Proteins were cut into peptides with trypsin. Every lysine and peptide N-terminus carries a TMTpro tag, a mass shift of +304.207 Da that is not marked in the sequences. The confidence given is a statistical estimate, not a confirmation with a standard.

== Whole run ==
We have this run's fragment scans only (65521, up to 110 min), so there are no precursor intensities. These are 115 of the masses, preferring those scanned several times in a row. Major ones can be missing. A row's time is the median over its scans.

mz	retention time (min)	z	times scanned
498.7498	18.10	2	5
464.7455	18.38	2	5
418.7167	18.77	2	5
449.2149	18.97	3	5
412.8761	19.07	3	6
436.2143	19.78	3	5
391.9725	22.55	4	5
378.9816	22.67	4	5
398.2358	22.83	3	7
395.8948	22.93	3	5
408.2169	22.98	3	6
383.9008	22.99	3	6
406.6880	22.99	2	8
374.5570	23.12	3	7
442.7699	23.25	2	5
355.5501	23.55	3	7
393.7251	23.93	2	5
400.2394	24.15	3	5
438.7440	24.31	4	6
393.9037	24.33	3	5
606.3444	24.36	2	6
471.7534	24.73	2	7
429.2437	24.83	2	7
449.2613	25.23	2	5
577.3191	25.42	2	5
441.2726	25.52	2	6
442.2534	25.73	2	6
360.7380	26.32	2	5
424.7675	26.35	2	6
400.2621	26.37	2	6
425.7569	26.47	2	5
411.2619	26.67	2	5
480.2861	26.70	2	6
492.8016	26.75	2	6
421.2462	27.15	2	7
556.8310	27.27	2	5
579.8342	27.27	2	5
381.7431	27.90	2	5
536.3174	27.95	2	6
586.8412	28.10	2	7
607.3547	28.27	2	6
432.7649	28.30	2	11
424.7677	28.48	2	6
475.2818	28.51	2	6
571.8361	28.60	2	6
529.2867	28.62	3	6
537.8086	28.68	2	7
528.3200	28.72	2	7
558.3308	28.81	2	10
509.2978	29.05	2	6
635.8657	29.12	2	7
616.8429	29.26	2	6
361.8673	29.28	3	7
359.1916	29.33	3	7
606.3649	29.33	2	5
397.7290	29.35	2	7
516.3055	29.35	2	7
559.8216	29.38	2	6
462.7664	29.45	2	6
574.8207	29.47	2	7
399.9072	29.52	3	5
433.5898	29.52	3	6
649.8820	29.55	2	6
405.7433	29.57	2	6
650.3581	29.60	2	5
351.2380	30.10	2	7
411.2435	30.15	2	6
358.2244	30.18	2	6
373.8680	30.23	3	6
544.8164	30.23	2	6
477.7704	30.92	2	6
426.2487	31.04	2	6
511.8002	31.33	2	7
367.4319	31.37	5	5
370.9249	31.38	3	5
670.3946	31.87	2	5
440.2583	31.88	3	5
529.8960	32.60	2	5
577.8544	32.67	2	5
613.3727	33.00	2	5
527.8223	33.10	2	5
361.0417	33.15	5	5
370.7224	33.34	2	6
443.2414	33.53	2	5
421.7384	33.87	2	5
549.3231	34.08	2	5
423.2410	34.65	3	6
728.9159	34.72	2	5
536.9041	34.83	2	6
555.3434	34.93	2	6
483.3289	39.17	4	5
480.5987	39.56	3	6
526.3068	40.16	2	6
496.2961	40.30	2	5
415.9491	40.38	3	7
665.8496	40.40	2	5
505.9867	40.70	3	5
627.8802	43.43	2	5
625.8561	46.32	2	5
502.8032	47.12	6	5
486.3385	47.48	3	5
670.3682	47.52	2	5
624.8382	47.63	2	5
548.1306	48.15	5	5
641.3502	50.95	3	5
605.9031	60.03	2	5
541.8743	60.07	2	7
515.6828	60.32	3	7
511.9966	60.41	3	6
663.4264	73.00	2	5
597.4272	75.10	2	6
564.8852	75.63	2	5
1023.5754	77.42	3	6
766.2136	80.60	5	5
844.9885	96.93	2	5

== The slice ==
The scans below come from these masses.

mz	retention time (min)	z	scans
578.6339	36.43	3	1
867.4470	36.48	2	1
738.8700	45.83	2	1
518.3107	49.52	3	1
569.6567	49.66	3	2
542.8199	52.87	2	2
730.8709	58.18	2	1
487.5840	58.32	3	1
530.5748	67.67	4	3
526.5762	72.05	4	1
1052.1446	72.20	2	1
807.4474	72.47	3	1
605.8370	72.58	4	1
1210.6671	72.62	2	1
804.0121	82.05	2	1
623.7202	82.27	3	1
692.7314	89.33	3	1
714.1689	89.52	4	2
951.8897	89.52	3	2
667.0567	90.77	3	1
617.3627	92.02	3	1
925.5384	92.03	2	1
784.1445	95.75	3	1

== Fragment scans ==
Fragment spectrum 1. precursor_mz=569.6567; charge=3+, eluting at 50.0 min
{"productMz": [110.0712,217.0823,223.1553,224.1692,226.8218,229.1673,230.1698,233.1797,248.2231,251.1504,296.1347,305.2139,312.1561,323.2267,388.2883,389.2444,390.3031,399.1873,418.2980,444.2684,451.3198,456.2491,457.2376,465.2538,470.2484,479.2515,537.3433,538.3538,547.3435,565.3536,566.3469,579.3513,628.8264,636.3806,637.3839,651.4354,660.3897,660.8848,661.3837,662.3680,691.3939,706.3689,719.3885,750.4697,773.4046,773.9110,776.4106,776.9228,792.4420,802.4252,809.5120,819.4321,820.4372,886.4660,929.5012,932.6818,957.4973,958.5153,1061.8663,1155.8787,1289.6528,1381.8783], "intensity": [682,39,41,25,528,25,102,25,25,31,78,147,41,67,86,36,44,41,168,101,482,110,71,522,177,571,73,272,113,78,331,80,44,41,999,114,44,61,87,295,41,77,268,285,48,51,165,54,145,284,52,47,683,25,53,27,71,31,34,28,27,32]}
Potential peptides:
- IEN(deam)GTHIADK, 98%
Fragment assignments: 637.3839 [y3], 820.4372 [b5], 110.0712 [immonium H], 479.2515 [b6(2+)], 451.3198 [y1], 566.3469 [y2], 662.3680 [b3], 750.4697 [y4], 802.4252 [b5-H2O], 719.3885 [b4], 470.2484 [b6-H2O(2+)], 418.2980 [b1], 305.2139 [intact tag], 792.4420 [a5], 547.3435 [b2], 444.2684 [y5(2+)], 296.1347 [internal GTH], 957.4973 [b6], 929.5012 [a6], 390.3031 [a1], 628.8264 [b9(2+)], 691.3939 [a4], 223.1553 [internal HI-CO], 251.1504 [internal HI]

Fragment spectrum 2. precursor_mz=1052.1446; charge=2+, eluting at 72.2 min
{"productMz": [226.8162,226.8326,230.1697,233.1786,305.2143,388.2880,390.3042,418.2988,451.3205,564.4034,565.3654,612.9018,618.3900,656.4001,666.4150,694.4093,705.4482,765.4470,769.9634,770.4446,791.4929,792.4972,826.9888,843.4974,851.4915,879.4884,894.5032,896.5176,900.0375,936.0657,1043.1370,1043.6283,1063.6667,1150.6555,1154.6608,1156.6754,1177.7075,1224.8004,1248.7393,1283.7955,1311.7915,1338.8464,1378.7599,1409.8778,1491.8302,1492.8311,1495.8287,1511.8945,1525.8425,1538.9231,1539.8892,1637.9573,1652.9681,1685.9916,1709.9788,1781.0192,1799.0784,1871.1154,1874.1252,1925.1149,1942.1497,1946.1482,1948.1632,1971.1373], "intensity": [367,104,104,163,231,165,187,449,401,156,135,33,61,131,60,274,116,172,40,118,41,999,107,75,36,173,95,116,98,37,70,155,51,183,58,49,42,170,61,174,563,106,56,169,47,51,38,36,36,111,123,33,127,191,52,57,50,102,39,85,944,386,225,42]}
Potential peptides:
- IFEANKPMLK, 99%
Fragment assignments: 792.4972 [y4], 1311.7915 [b6], 418.2988 [b1], 451.3205 [y1], 694.4093 [b3], 305.2143 [intact tag], 1685.9916 [y9], 390.3042 [a1], 1283.7955 [a6], 879.4884 [b5], 765.4470 [b4], 1224.8004 [y5], 1409.8778 [y7], 564.4034 [y2], 1043.6283 [parent-NH3(2+)], 565.3654 [b2], 656.4001 [b6(2+)], 1652.9681 [b9], 1539.8892 [b8], 770.4446 [b8(2+)], 705.4482 [y7(2+)], 1538.9231 [y8], 826.9888 [b9(2+)], 1338.8464 [y6], 843.4974 [y9(2+)], 1043.1370 [parent-H2O(2+)], 618.3900 [internal ANK], 666.4150 [a3], 769.9634 [y8(2+)], 1511.8945 [a8], 851.4915 [a5], 612.9018 [y5(2+)]

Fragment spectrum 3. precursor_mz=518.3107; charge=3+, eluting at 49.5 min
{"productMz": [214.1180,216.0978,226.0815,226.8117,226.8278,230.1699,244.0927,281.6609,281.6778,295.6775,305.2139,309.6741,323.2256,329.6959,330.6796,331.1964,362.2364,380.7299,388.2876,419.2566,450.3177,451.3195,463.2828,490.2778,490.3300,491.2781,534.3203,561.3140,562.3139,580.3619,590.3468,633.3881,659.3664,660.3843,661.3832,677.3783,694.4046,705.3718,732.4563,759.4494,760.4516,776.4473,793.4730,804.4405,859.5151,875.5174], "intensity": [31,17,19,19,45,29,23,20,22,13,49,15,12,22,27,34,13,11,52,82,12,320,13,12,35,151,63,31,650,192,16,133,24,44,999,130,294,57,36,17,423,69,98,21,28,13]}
Potential peptides:
- GEAVVVNEK, 99%
Fragment assignments: 661.3832 [b4], 562.3139 [b3], 760.4516 [b5], 451.3195 [y1], 694.4046 [y3], 580.3619 [y2], 491.2781 [b2], 633.3881 [a4], 677.3783 [y3-NH3], 793.4730 [y4], 776.4473 [y4-NH3], 534.3203 [a3], 305.2139 [intact tag], 732.4563 [a5], 214.1180 [internal VN], 859.5151 [b6], 244.0927 [internal NE], 281.6778 [y2-H2O(2+)], 226.0815 [internal NE-H2O], 216.0978 [internal NE-CO], 362.2364 [b1], 875.5174 [y5-NH3], 463.2828 [a2]

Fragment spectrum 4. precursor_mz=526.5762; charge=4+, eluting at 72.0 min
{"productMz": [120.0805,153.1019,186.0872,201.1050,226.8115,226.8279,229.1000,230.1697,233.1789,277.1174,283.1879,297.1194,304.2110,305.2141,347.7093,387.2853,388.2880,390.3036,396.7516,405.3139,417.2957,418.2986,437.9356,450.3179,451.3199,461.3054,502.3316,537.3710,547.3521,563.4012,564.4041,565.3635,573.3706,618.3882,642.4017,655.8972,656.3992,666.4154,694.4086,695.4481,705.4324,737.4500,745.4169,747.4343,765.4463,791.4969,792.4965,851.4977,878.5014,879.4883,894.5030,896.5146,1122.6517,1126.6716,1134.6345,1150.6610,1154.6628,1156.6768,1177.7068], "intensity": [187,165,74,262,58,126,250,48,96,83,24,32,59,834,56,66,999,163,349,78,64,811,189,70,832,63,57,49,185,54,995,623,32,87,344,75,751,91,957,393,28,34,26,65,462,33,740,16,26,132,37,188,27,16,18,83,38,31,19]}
Same neutral mass as scan 2, in a different charge state and at about the same time. Shared peaks include that scan's b2, b3, b4, b5, b6(2+), y1, y2 and y4.
Potential peptides:
- IFEANKPMLK, 99%
Fragment assignments: 564.4041 [y2], 694.4086 [b3], 305.2141 [intact tag], 451.3199 [y1], 418.2986 [b1], 656.3992 [b6(2+)], 792.4965 [y4], 565.3635 [b2], 765.4463 [b4], 695.4481 [y3], 396.7516 [y4(2+)], 201.1050 [internal PM-CO], 229.1000 [internal PM], 120.0805 [immonium F], 547.3521 [b2-H2O], 390.3036 [a1], 879.4883 [b5], 666.4154 [a3], 618.3882 [internal ANK], 277.1174 [internal FE], 186.0872 [internal AN], 747.4343 [b4-H2O], 537.3710 [a2], 737.4500 [a4], 851.4977 [a5]

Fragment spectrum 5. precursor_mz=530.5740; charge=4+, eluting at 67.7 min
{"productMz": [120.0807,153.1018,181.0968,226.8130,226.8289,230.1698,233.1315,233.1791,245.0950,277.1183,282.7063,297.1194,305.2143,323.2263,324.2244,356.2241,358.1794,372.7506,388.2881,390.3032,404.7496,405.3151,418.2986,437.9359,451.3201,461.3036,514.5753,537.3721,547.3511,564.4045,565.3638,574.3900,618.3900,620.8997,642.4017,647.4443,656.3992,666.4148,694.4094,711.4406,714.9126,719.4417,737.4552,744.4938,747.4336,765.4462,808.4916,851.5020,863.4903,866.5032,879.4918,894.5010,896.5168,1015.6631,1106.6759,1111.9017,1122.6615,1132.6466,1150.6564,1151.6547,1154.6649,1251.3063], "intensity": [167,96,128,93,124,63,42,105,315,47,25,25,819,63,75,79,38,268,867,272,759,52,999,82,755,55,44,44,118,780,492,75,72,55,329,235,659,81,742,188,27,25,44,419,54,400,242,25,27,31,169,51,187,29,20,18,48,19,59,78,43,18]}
Compared with scan 4, the neutral mass is about 15.99 Da heavier. The peaks in common include scan 4's b1, b2, b3, b4, b5, b6(2+), y1 and y2. Shifted by that mass, divided by the ion's charge: scan 4's y3 to 711.4406, y4 to 808.4916, y4(2+) to 404.7496.
Potential peptides:
- IFEANKPM(ox)LK, 99%
Fragment assignments: 418.2986 [b1], 305.2143 [intact tag], 564.4045 [y2], 404.7496 [y4(2+)], 451.3201 [y1], 694.4094 [b3], 656.3992 [b6(2+)], 565.3638 [b2], 744.4938 [y4-CH4SO], 765.4462 [b4], 245.0950 [internal PM(ox)], 390.3032 [a1], 372.7506 [y4-CH4SO(2+)], 808.4916 [y4], 647.4443 [y3-CH4SO], 711.4406 [y3], 879.4918 [b5], 120.0807 [immonium F], 547.3511 [b2-H2O], 666.4148 [a3], 356.2241 [y3(2+)], 324.2244 [y3-CH4SO(2+)], 618.3900 [internal ANK], 620.8997 [y5(2+)], 747.4336 [b4-H2O], 277.1183 [internal FE], 537.3721 [a2], 737.4552 [a4], 514.5753 [parent-CH4SO(4+)], 358.1794 [internal PM(ox)L], 851.5020 [y9(2+)], 282.7063 [y2(2+)]

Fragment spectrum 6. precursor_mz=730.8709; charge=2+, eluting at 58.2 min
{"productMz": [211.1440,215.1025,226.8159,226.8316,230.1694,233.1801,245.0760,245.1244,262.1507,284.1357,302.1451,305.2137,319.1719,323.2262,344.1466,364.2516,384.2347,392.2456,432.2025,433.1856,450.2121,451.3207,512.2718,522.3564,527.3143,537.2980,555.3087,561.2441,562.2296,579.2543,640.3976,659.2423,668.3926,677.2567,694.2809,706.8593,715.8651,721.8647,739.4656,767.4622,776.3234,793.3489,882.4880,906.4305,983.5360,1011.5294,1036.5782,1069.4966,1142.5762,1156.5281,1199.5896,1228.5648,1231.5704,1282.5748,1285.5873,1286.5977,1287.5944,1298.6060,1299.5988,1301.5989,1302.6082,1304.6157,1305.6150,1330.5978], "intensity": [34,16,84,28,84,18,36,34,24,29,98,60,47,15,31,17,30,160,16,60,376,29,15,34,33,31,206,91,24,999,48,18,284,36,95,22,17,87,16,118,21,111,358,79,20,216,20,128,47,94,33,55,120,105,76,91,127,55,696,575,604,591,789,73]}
Potential peptides:
- SYIVDEMGSR, 99%
Fragment assignments: 579.2543 [y5], 450.2121 [y4], 882.4880 [b5], 668.3926 [b3], 1011.5294 [b6], 555.3087 [b2], 392.2456 [b1], 1069.4966 [y9], 767.4622 [b4], 793.3489 [y7], 302.1451 [y3-NH3], 694.2809 [y6], 561.2441 [y5-H2O], 721.8647 [parent-H2O(2+)], 906.4305 [y8], 305.2137 [intact tag], 433.1856 [y4-NH3], 640.3976 [a3], 319.1719 [y3], 1142.5762 [b7], 677.2567 [y6-NH3], 245.0760 [internal DE], 245.1244 [y2-NH3], 527.3143 [a2], 1199.5896 [b8], 537.2980 [b2-H2O], 344.1466 [internal VDE], 562.2296 [y5-NH3], 262.1507 [y2], 776.3234 [y7-NH3], 983.5360 [a6], 364.2516 [a1], 215.1025 [internal VD], 432.2025 [y4-H2O], 739.4656 [a4]

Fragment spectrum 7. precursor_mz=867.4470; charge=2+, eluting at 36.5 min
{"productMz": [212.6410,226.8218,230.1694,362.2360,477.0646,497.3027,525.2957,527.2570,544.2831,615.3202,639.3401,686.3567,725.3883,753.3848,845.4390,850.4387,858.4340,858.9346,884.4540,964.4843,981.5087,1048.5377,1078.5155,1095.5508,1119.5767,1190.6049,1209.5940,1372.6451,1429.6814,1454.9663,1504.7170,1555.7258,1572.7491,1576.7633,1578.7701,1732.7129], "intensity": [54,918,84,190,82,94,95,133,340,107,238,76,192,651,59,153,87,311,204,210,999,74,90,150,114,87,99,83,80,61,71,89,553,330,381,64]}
Potential peptides:
- GYNNPPTAAPGNTR, 99%
Fragment assignments: 981.5087 [y10], 753.3848 [b4], 544.2831 [y5], 858.9346 [parent-NH3(2+)], 639.3401 [b3], 964.4843 [y10-NH3], 884.4540 [y9], 725.3883 [a4], 362.2360 [b1], 850.4387 [b5], 1095.5508 [y11], 527.2570 [y5-NH3], 1119.5767 [b8], 615.3202 [y6], 1209.5940 [y12], 525.2957 [b2], 497.3027 [a2], 1078.5155 [y11-NH3], 858.4340 [parent-H2O(2+)], 1190.6049 [b9], 1372.6451 [y13], 686.3567 [y7], 1048.5377 [b7]

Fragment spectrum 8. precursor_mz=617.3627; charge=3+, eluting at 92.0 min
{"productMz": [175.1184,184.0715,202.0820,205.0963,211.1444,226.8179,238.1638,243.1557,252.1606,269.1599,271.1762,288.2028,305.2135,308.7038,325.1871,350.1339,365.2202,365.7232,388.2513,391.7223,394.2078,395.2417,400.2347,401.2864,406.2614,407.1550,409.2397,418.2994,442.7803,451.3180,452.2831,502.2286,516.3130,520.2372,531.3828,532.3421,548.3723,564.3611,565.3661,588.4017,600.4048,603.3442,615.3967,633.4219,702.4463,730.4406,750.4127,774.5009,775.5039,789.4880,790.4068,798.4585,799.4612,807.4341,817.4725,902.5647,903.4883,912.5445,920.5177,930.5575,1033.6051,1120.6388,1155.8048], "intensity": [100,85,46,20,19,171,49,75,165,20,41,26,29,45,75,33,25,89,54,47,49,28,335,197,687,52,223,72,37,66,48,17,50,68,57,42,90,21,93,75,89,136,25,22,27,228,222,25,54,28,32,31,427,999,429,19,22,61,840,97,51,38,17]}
Potential peptides:
- TPLNSIIGFSDILR, 99%
Fragment assignments: 807.4341 [y7], 920.5177 [y8], 406.2614 [b1], 817.4725 [b5], 799.4612 [b5-H2O], 730.4406 [b4], 750.4127 [y6], 401.2864 [y3], 603.3442 [y5], 175.1184 [y1], 930.5575 [b6], 184.0715 [internal NS-H2O], 325.1871 [internal PLN], 588.4017 [a3], 912.5445 [b6-H2O], 407.1550 [internal GFSD], 1033.6051 [y9], 516.3130 [y4], 202.0820 [internal NS], 271.1762 [y2-NH3], 1120.6388 [y10], 350.1339 [internal FSD], 790.4068 [y7-NH3], 305.2135 [intact tag], 702.4463 [a4], 288.2028 [y2], 903.4883 [y8-NH3], 205.0963 [internal GF], 211.1444 [internal PL], 902.5647 [a6]

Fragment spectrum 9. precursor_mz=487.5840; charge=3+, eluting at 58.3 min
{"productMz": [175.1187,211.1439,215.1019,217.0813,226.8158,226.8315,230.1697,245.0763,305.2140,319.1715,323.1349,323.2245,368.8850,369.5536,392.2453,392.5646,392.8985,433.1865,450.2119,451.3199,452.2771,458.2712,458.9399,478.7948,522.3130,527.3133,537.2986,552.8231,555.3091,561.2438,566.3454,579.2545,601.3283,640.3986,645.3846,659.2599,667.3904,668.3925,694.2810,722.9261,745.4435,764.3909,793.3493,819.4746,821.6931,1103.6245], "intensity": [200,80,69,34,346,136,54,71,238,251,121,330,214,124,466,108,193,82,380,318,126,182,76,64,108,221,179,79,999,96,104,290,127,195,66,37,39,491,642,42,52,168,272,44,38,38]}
Same neutral mass as scan 6, at another charge and at about the same time. Recurring here: scan 6's b1, b2, b3, y3, y4, y5, y6 and y7.
Potential peptides:
- SYIVDEMGSR, 60%
- SYIVDEM(ox)GAR, 40%
The fragments do not clearly separate these candidates.
Fragment assignments for the first candidate: 555.3091 [b2], 694.2810 [y6], 668.3925 [b3], 392.2453 [b1], 450.2119 [y4], 579.2545 [y5], 793.3493 [y7], 319.1715 [y3], 305.2140 [intact tag], 527.3133 [a2], 175.1187 [y1], 640.3986 [a3], 537.2986 [b2-H2O], 561.2438 [y5-H2O], 433.1865 [y4-NH3], 245.0763 [internal DE], 215.1019 [internal VD], 217.0813 [internal DE-CO]

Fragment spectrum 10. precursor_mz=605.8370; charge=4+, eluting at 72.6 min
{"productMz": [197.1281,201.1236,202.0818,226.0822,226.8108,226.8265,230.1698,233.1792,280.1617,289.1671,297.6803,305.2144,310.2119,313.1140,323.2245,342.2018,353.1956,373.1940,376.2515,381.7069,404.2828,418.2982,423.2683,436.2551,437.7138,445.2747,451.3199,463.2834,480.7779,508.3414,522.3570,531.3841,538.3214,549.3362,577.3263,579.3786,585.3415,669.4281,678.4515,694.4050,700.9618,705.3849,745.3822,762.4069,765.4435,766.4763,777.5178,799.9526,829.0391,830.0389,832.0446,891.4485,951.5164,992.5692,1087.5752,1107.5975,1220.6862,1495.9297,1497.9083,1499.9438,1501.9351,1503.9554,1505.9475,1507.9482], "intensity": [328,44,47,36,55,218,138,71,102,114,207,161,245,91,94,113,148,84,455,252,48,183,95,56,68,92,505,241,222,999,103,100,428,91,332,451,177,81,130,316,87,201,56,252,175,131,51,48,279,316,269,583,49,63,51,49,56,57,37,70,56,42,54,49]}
Potential peptides:
- ASNQGEPVILDINADAGK, 99%
Fragment assignments: 508.3414 [y2], 891.4485 [b6], 451.3199 [y1], 376.2515 [b1], 579.3786 [y3], 538.3214 [internal PVILD], 577.3263 [b3], 197.1281 [internal PV], 694.4050 [y4], 762.4069 [b5], 310.2119 [internal PVI], 463.2834 [b2], 705.3849 [b4], 765.4435 [y5], 305.2144 [intact tag], 342.2018 [internal ILD], 445.2747 [b2-H2O], 549.3362 [a3], 992.5692 [y7], 745.3822 [b5-NH3], 1220.6862 [y9], 1087.5752 [b8], 1107.5975 [y8], 202.0818 [internal SN]

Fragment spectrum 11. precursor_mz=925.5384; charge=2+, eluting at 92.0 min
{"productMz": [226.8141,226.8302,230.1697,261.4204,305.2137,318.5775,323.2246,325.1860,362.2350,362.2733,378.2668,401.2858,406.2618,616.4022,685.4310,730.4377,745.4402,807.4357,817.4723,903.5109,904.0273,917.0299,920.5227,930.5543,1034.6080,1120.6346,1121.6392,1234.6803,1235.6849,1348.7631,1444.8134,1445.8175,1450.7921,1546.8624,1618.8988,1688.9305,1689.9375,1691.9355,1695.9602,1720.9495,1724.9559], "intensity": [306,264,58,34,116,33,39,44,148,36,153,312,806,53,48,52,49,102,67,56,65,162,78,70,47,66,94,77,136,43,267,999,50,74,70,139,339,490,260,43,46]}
The same neutral mass as scan 8, in a different charge state and at about the same time. The peaks in common include that scan's b1, b4, b5, b6, y3, y7, y8 and y10.
Potential peptides:
- TPLNSIIGFSDILR, 99%
Fragment assignments: 406.2618 [b1], 401.2858 [y3], 1444.8134 [y13], 917.0299 [parent-NH3(2+)], 378.2668 [a1], 305.2137 [intact tag], 807.4357 [y7], 920.5227 [y8], 1234.6803 [y11], 930.5543 [b6], 817.4723 [b5], 1120.6346 [y10], 616.4022 [b3], 730.4377 [b4], 325.1860 [internal PLN]

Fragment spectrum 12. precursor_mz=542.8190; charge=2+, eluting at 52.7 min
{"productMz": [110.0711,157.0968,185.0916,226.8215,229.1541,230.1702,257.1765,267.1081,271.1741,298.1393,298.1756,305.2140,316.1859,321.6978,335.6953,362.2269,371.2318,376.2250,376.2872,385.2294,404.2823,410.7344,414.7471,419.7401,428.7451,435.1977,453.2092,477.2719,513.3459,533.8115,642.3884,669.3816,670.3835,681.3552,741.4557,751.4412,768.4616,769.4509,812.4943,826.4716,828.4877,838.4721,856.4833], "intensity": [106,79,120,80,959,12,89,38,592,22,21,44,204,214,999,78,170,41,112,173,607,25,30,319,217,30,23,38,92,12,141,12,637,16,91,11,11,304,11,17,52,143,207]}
Potential peptides:
- VHEVSPL, 95%
Fragment assignments: 229.1541 [y2], 670.3835 [b3], 404.2823 [b1], 419.7401 [b5-H2O(2+)], 769.4509 [b4], 428.7451 [b5(2+)], 856.4833 [b5], 316.1859 [y3], 385.2294 [b4(2+)], 838.4721 [b5-H2O], 642.3884 [a3], 185.0916 [internal SP], 376.2872 [a1], 110.0711 [immonium H], 513.3459 [a2], 741.4557 [a4], 157.0968 [internal SP-CO], 828.4877 [a5], 305.2140 [intact tag], 376.2250 [b4-H2O(2+)], 477.2719 [b6(2+)], 267.1081 [internal HE], 453.2092 [internal HEVS], 298.1756 [y3-H2O], 681.3552 [y6], 533.8115 [parent-H2O(2+)], 751.4412 [b4-H2O]

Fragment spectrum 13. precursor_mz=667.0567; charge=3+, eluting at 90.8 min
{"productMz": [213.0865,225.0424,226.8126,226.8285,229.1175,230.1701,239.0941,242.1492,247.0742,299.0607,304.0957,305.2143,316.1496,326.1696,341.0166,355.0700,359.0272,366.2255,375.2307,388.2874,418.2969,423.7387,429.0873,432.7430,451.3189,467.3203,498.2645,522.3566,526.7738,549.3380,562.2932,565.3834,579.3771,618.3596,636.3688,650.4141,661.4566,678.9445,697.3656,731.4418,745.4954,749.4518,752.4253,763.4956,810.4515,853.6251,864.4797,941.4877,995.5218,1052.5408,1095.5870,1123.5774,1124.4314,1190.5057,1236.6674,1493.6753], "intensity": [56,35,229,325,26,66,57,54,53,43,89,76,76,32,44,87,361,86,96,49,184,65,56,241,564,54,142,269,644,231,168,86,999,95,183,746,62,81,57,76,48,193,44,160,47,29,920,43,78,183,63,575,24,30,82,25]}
Potential peptides:
- LMSLDMGALIAGAK, 99%
Fragment assignments: 579.3771 [y3], 864.4797 [b5], 650.4141 [y4], 1123.5774 [b8], 451.3189 [y1], 522.3566 [y2], 549.3380 [b2], 749.4518 [b4], 418.2969 [b1], 636.3688 [b3], 1052.5408 [b7], 763.4956 [y5], 618.3596 [b3-H2O], 304.0957 [internal DMG], 1236.6674 [b9], 995.5218 [b6], 305.2143 [intact tag], 731.4418 [b4-H2O], 316.1496 [internal SLD], 1095.5870 [a8], 242.1492 [internal GAL], 247.0742 [internal DM], 229.1175 [internal LD]

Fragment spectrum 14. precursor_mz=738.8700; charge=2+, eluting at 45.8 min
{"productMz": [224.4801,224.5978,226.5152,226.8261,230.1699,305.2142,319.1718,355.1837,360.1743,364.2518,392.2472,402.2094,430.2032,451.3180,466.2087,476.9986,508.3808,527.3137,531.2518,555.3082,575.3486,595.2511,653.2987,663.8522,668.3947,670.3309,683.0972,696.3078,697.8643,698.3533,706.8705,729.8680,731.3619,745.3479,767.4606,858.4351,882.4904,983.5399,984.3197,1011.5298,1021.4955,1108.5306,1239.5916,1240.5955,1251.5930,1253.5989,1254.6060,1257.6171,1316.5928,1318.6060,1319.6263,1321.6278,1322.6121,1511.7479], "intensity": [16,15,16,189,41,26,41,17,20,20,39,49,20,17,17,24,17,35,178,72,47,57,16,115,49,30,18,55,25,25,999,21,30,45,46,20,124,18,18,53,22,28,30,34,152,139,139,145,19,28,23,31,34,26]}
Against scan 6, this peptide measures about 16.00 Da heavier. Shared peaks include scan 6's b1, b2, b3, b4, b5, b6 and y3. Moved by the same mass: that scan's y4 to 466.2087, y5 to 595.2511.
Potential peptides:
- SYIVDEM(ox)GSR, 99%
Fragment assignments: 706.8705 [parent-CH4SO(2+)], 531.2518 [y5-CH4SO], 882.4904 [b5], 555.3082 [b2], 595.2511 [y5], 1011.5298 [b6], 668.3947 [b3], 402.2094 [y4-CH4SO], 767.4606 [b4], 745.3479 [y7-CH4SO], 319.1718 [y3], 392.2472 [b1], 527.3137 [a2], 305.2142 [intact tag], 1021.4955 [y9-CH4SO], 729.8680 [parent-H2O(2+)], 858.4351 [y8-CH4SO], 364.2518 [a1], 983.5399 [a6], 466.2087 [y4]

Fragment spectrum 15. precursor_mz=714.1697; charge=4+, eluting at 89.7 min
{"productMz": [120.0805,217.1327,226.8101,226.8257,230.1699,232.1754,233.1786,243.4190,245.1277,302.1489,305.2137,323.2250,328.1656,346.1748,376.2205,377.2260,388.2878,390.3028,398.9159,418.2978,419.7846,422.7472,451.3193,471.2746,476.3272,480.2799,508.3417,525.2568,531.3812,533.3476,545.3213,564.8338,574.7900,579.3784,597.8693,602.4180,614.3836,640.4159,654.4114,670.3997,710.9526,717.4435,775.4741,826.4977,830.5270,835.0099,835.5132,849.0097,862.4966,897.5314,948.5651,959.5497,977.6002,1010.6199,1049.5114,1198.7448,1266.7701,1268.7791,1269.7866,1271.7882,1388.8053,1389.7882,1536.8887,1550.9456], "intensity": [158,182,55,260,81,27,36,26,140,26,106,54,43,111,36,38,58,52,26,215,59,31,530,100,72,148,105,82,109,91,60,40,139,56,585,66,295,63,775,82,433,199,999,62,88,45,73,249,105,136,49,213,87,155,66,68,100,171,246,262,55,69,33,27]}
Potential peptides:
- TKLNELLEFPTPFTYK, 99%
Fragment assignments: 775.4741 [b8(2+)], 654.4114 [b6(2+)], 597.8693 [b5(2+)], 451.3193 [y1], 710.9526 [b7(2+)], 614.3836 [y2], 849.0097 [b9(2+)], 959.5497 [y5], 217.1327 [internal FP-CO], 120.0805 [immonium F], 480.2799 [y5(2+)], 245.1277 [internal FP], 897.5314 [b10(2+)], 346.1748 [internal FPT], 305.2137 [intact tag], 862.4966 [y4], 471.2746 [y5-H2O(2+)], 533.3476 [b4(2+)], 476.3272 [b3(2+)], 419.7846 [b2(2+)], 328.1656 [internal FPT-H2O], 422.7472 [y4-H2O(2+)]

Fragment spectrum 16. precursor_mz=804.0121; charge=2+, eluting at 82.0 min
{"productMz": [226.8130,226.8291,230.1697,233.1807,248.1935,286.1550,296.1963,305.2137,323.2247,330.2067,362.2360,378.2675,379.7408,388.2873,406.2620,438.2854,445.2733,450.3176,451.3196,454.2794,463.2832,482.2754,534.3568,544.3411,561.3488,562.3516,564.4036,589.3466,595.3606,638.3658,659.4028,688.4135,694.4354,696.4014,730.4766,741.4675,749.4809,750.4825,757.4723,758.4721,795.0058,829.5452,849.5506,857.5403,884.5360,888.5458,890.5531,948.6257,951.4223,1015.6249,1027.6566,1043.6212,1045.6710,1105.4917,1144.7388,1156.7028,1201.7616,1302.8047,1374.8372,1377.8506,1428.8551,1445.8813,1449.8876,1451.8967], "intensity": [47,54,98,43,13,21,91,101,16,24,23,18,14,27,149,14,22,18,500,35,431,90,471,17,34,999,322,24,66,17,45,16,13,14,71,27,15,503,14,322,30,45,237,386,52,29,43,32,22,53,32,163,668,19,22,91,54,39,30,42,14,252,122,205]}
Potential peptides:
- TGVPVVWIK, 99%
Fragment assignments: 562.3516 [b3], 1045.6710 [y6], 750.4825 [y3], 451.3196 [y1], 534.3568 [a3], 463.2832 [b2], 857.5403 [b6], 758.4721 [b5], 564.4036 [y2], 849.5506 [y4], 1043.6212 [b7], 406.2620 [b1], 305.2137 [intact tag], 1156.7028 [b8], 296.1963 [internal VPV], 482.2754 [internal PVVW], 730.4766 [a5], 595.3606 [internal PVVWI], 1201.7616 [y8], 1015.6249 [a7], 829.5452 [a6], 659.4028 [b4], 948.6257 [y5], 795.0058 [parent-H2O(2+)], 445.2733 [b2-H2O], 1144.7388 [y7], 286.1550 [internal VW], 378.2675 [a1], 544.3411 [b3-H2O]

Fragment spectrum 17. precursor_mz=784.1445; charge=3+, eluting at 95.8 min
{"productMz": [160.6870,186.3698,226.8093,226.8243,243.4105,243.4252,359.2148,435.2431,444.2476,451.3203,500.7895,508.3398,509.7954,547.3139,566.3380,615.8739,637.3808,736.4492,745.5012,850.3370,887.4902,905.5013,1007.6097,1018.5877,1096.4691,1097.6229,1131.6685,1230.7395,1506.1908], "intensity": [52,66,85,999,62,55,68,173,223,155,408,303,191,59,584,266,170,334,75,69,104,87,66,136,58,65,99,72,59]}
Potential peptides:
- NQLGSTIIVLATVVEGK, 99%
Fragment assignments: 736.4492 [y4], 508.3398 [y2], 637.3808 [y3], 451.3203 [y1], 1018.5877 [b7], 887.4902 [b6-H2O], 1131.6685 [b8], 905.5013 [b6], 1230.7395 [b9], 1007.6097 [y7], 547.3139 [b2]

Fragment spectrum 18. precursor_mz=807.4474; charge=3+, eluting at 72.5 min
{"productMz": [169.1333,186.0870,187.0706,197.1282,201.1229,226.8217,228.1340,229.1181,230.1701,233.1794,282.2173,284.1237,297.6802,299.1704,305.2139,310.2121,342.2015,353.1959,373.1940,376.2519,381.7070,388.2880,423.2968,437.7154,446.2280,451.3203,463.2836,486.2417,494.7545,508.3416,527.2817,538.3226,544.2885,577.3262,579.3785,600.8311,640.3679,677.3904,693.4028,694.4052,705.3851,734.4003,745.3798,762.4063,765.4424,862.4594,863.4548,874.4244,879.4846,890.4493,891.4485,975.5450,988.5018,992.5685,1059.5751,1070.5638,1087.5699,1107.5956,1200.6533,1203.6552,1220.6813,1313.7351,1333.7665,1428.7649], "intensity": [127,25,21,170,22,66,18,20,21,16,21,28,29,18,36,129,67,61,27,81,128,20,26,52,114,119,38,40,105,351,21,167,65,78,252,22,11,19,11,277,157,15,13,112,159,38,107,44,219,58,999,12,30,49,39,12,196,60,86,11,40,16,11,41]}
The same neutral mass as scan 10, in a different charge state and at about the same time. Shared peaks include that scan's y1, y2, y3, y4, y5, y7, y8 and y9.
Potential peptides:
- ASNQGEPVILDINADAGK, 99%
Fragment assignments: 891.4485 [b6], 508.3416 [y2], 694.4052 [y4], 579.3785 [y3], 879.4846 [y6], 1087.5699 [b8], 197.1282 [internal PV], 538.3226 [internal PVILD], 765.4424 [y5], 705.3851 [b4], 310.2121 [internal PVI], 169.1333 [internal PV-CO], 451.3203 [y1], 762.4063 [b5], 863.4548 [a6], 1200.6533 [b9], 376.2519 [b1], 577.3262 [b3], 342.2015 [internal ILD], 1107.5956 [y8], 992.5685 [y7], 874.4244 [b6-NH3], 1428.7649 [b11], 1220.6813 [y9], 1059.5751 [a8], 862.4594 [y6-NH3], 463.2836 [b2], 305.2139 [intact tag], 988.5018 [b7], 284.1237 [internal GEP], 423.2968 [internal PVIL], 186.0870 [internal QG], 201.1229 [internal LD-CO], 187.0706 [internal GE], 229.1181 [internal LD], 677.3904 [a4], 228.1340 [internal IN], 299.1704 [internal INA], 1313.7351 [b10], 745.3798 [b5-NH3], 975.5450 [y7-NH3], 1333.7665 [y10], 1203.6552 [y9-NH3]

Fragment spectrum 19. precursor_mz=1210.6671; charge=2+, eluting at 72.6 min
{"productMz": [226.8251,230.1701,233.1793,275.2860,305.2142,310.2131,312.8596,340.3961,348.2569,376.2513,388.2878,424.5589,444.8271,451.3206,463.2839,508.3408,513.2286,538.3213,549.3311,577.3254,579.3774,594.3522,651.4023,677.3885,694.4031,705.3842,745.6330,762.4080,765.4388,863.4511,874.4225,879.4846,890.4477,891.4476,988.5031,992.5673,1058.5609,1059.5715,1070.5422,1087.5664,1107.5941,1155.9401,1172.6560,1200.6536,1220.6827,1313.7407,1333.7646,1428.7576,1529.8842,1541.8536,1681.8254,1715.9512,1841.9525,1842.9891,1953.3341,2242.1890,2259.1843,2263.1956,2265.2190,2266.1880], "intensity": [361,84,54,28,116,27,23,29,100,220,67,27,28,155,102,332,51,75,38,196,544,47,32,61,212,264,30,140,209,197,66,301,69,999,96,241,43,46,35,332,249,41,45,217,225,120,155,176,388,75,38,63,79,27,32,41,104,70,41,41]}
The same neutral mass as scan 18, at another charge and at about the same time. The peaks in common include that scan's y3, y4, y5, y6, y7, y8, y9 and y10.
Potential peptides:
- ASNQGEPVILDINADAGK, 99%
Fragment assignments: 891.4476 [b6], 579.3774 [y3], 1529.8842 [y12], 508.3408 [y2], 1087.5664 [b8], 879.4846 [y6], 705.3842 [b4], 1107.5941 [y8], 992.5673 [y7], 1220.6827 [y9], 376.2513 [b1], 1200.6536 [b9], 694.4031 [y4], 765.4388 [y5], 863.4511 [a6], 577.3254 [b3], 1428.7576 [b11], 451.3206 [y1], 1333.7646 [y10], 762.4080 [b5], 1313.7407 [b10], 305.2142 [intact tag], 463.2839 [b2], 348.2569 [a1], 988.5031 [b7], 1841.9525 [b15], 1541.8536 [b12], 538.3213 [internal PVILD], 874.4225 [b6-NH3], 1715.9512 [y14], 677.3885 [a4], 1059.5715 [a8], 1172.6560 [a9], 549.3311 [a3], 1070.5422 [b8-NH3], 651.4023 [internal PVILDI], 310.2131 [internal PVI]

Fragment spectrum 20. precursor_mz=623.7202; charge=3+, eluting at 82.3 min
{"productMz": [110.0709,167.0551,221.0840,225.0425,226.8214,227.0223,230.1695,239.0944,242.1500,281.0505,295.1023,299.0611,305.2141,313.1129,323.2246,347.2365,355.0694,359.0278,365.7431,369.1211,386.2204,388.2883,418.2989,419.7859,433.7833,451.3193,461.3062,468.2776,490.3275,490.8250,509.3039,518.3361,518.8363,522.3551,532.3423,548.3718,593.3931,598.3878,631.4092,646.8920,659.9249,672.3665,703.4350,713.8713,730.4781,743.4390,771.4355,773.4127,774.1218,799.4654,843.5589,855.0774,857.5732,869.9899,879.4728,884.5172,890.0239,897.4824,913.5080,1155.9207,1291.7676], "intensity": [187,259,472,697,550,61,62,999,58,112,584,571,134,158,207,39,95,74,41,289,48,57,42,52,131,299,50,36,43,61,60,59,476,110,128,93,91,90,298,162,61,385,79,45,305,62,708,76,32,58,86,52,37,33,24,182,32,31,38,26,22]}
Potential peptides:
- GVAVVIINSNFK, 90%
Fragment assignments: 730.4781 [b5], 451.3193 [y1], 631.4092 [b4], 305.2141 [intact tag], 532.3423 [b3], 598.3878 [y2], 843.5589 [b6], 799.4654 [y4], 461.3062 [b2], 913.5080 [y5]

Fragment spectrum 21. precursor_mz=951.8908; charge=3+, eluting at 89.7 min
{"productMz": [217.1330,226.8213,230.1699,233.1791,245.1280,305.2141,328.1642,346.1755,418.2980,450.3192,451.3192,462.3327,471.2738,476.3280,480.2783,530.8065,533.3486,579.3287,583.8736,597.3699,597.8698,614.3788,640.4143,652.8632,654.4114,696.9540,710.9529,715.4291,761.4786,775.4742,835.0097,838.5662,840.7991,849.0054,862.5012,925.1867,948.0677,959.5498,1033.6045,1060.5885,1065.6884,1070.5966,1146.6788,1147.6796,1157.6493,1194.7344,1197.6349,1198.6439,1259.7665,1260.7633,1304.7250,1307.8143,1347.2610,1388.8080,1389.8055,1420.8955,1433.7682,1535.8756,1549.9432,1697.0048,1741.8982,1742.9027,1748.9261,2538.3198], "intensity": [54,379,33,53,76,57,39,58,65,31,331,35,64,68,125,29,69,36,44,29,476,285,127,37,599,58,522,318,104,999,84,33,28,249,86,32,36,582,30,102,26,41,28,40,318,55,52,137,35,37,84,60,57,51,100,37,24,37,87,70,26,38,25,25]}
The same neutral mass as scan 15, in a different charge state and at about the same time. Recurring here: scan 15's b7(2+), b8(2+), b9(2+), y1, y2, y4, y5 and y5(2+).
Potential peptides:
- TKLNELLEFPTPFTYK, 99%
Fragment assignments: 775.4742 [b8(2+)], 654.4114 [b6(2+)], 959.5498 [y5], 710.9529 [b7(2+)], 597.8698 [b5(2+)], 451.3192 [y1], 1157.6493 [y7], 715.4291 [y3], 614.3788 [y2], 849.0054 [b9(2+)], 480.2783 [y5(2+)], 1060.5885 [y6], 1549.9432 [b8], 862.5012 [y4], 1304.7250 [y8], 245.1280 [internal FP], 1697.0048 [b9], 533.3486 [b4(2+)], 476.3280 [b3(2+)], 471.2738 [y5-H2O(2+)], 1307.8143 [b6], 346.1755 [internal FPT], 305.2141 [intact tag], 1194.7344 [b5], 217.1330 [internal FP-CO], 328.1642 [internal FPT-H2O], 652.8632 [y8(2+)], 1420.8955 [b7], 579.3287 [y7(2+)], 838.5662 [b2], 530.8065 [y6(2+)], 1065.6884 [b4], 1433.7682 [y9]

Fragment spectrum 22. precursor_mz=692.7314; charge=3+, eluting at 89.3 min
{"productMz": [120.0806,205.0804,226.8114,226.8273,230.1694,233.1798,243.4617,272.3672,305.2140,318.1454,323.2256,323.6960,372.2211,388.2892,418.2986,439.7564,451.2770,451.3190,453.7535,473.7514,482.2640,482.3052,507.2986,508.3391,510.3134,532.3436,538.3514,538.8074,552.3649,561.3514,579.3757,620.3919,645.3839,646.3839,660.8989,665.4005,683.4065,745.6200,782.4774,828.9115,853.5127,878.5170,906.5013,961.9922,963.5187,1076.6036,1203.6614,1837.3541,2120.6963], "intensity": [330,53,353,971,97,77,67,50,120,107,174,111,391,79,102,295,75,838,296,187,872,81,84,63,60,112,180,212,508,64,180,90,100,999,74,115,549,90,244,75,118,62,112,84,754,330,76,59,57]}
Potential peptides:
- INNPYGLFAVMTK, 99%
Fragment assignments: 646.3839 [b3], 451.3190 [y1], 963.5187 [b6], 683.4065 [y3], 552.3649 [y2], 1076.6036 [b7], 120.0806 [immonium F], 782.4774 [y4], 305.2140 [intact tag], 853.5127 [y5], 665.4005 [y3-H2O], 532.3436 [b2], 906.5013 [b5], 318.1454 [internal PYG], 418.2986 [b1]

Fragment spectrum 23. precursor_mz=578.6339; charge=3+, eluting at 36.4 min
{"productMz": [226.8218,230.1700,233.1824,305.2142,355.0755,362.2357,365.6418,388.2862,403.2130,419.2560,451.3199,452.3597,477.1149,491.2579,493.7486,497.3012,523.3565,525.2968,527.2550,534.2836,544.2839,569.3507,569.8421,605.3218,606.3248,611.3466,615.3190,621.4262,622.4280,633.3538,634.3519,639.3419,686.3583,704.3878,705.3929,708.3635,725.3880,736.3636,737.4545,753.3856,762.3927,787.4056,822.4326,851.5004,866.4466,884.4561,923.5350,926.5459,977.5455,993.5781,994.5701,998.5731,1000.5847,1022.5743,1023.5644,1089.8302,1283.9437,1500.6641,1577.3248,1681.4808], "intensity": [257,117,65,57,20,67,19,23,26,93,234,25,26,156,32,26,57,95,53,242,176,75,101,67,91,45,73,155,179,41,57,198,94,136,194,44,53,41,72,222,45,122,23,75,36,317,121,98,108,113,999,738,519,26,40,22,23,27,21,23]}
The same neutral mass as scan 7, at another charge and at about the same time. The peaks in common include scan 7's b1, b2, b3, b4, y5, y6, y7 and y9.
Potential peptides:
- GYNNPPTAAPGNTR, 99%
Fragment assignments: 884.4561 [y9], 753.3856 [b4], 639.3419 [b3], 544.2839 [y5], 491.2579 [y10(2+)], 787.4056 [y8], 525.2968 [b2], 686.3583 [y7], 615.3190 [y6], 362.2357 [b1], 305.2142 [intact tag], 527.2550 [y5-NH3], 725.3880 [a4], 611.3466 [a3], 736.3636 [b4-NH3], 866.4466 [y9-H2O], 497.3012 [a2]

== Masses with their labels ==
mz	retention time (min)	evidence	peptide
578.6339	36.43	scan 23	GYNNPPTAAPGNTR
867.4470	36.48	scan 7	GYNNPPTAAPGNTR
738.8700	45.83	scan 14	SYIVDEM(ox)GSR
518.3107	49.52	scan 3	GEAVVVNEK
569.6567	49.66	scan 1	IEN(deam)GTHIADK
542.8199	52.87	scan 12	VHEVSPL
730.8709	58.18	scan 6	SYIVDEMGSR
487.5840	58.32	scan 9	SYIVDEMGSR (uncertain)
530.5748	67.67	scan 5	IFEANKPM(ox)LK
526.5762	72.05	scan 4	IFEANKPMLK
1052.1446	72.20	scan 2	IFEANKPMLK
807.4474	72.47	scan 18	ASNQGEPVILDINADAGK
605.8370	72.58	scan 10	ASNQGEPVILDINADAGK
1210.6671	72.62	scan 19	ASNQGEPVILDINADAGK
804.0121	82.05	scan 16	TGVPVVWIK
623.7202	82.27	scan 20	GVAVVIINSNFK
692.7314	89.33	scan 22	INNPYGLFAVMTK
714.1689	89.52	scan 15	TKLNELLEFPTPFTYK
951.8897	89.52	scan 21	TKLNELLEFPTPFTYK
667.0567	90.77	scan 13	LMSLDMGALIAGAK
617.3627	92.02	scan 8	TPLNSIIGFSDILR
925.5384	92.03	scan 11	TPLNSIIGFSDILR
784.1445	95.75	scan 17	NQLGSTIIVLATVVEGK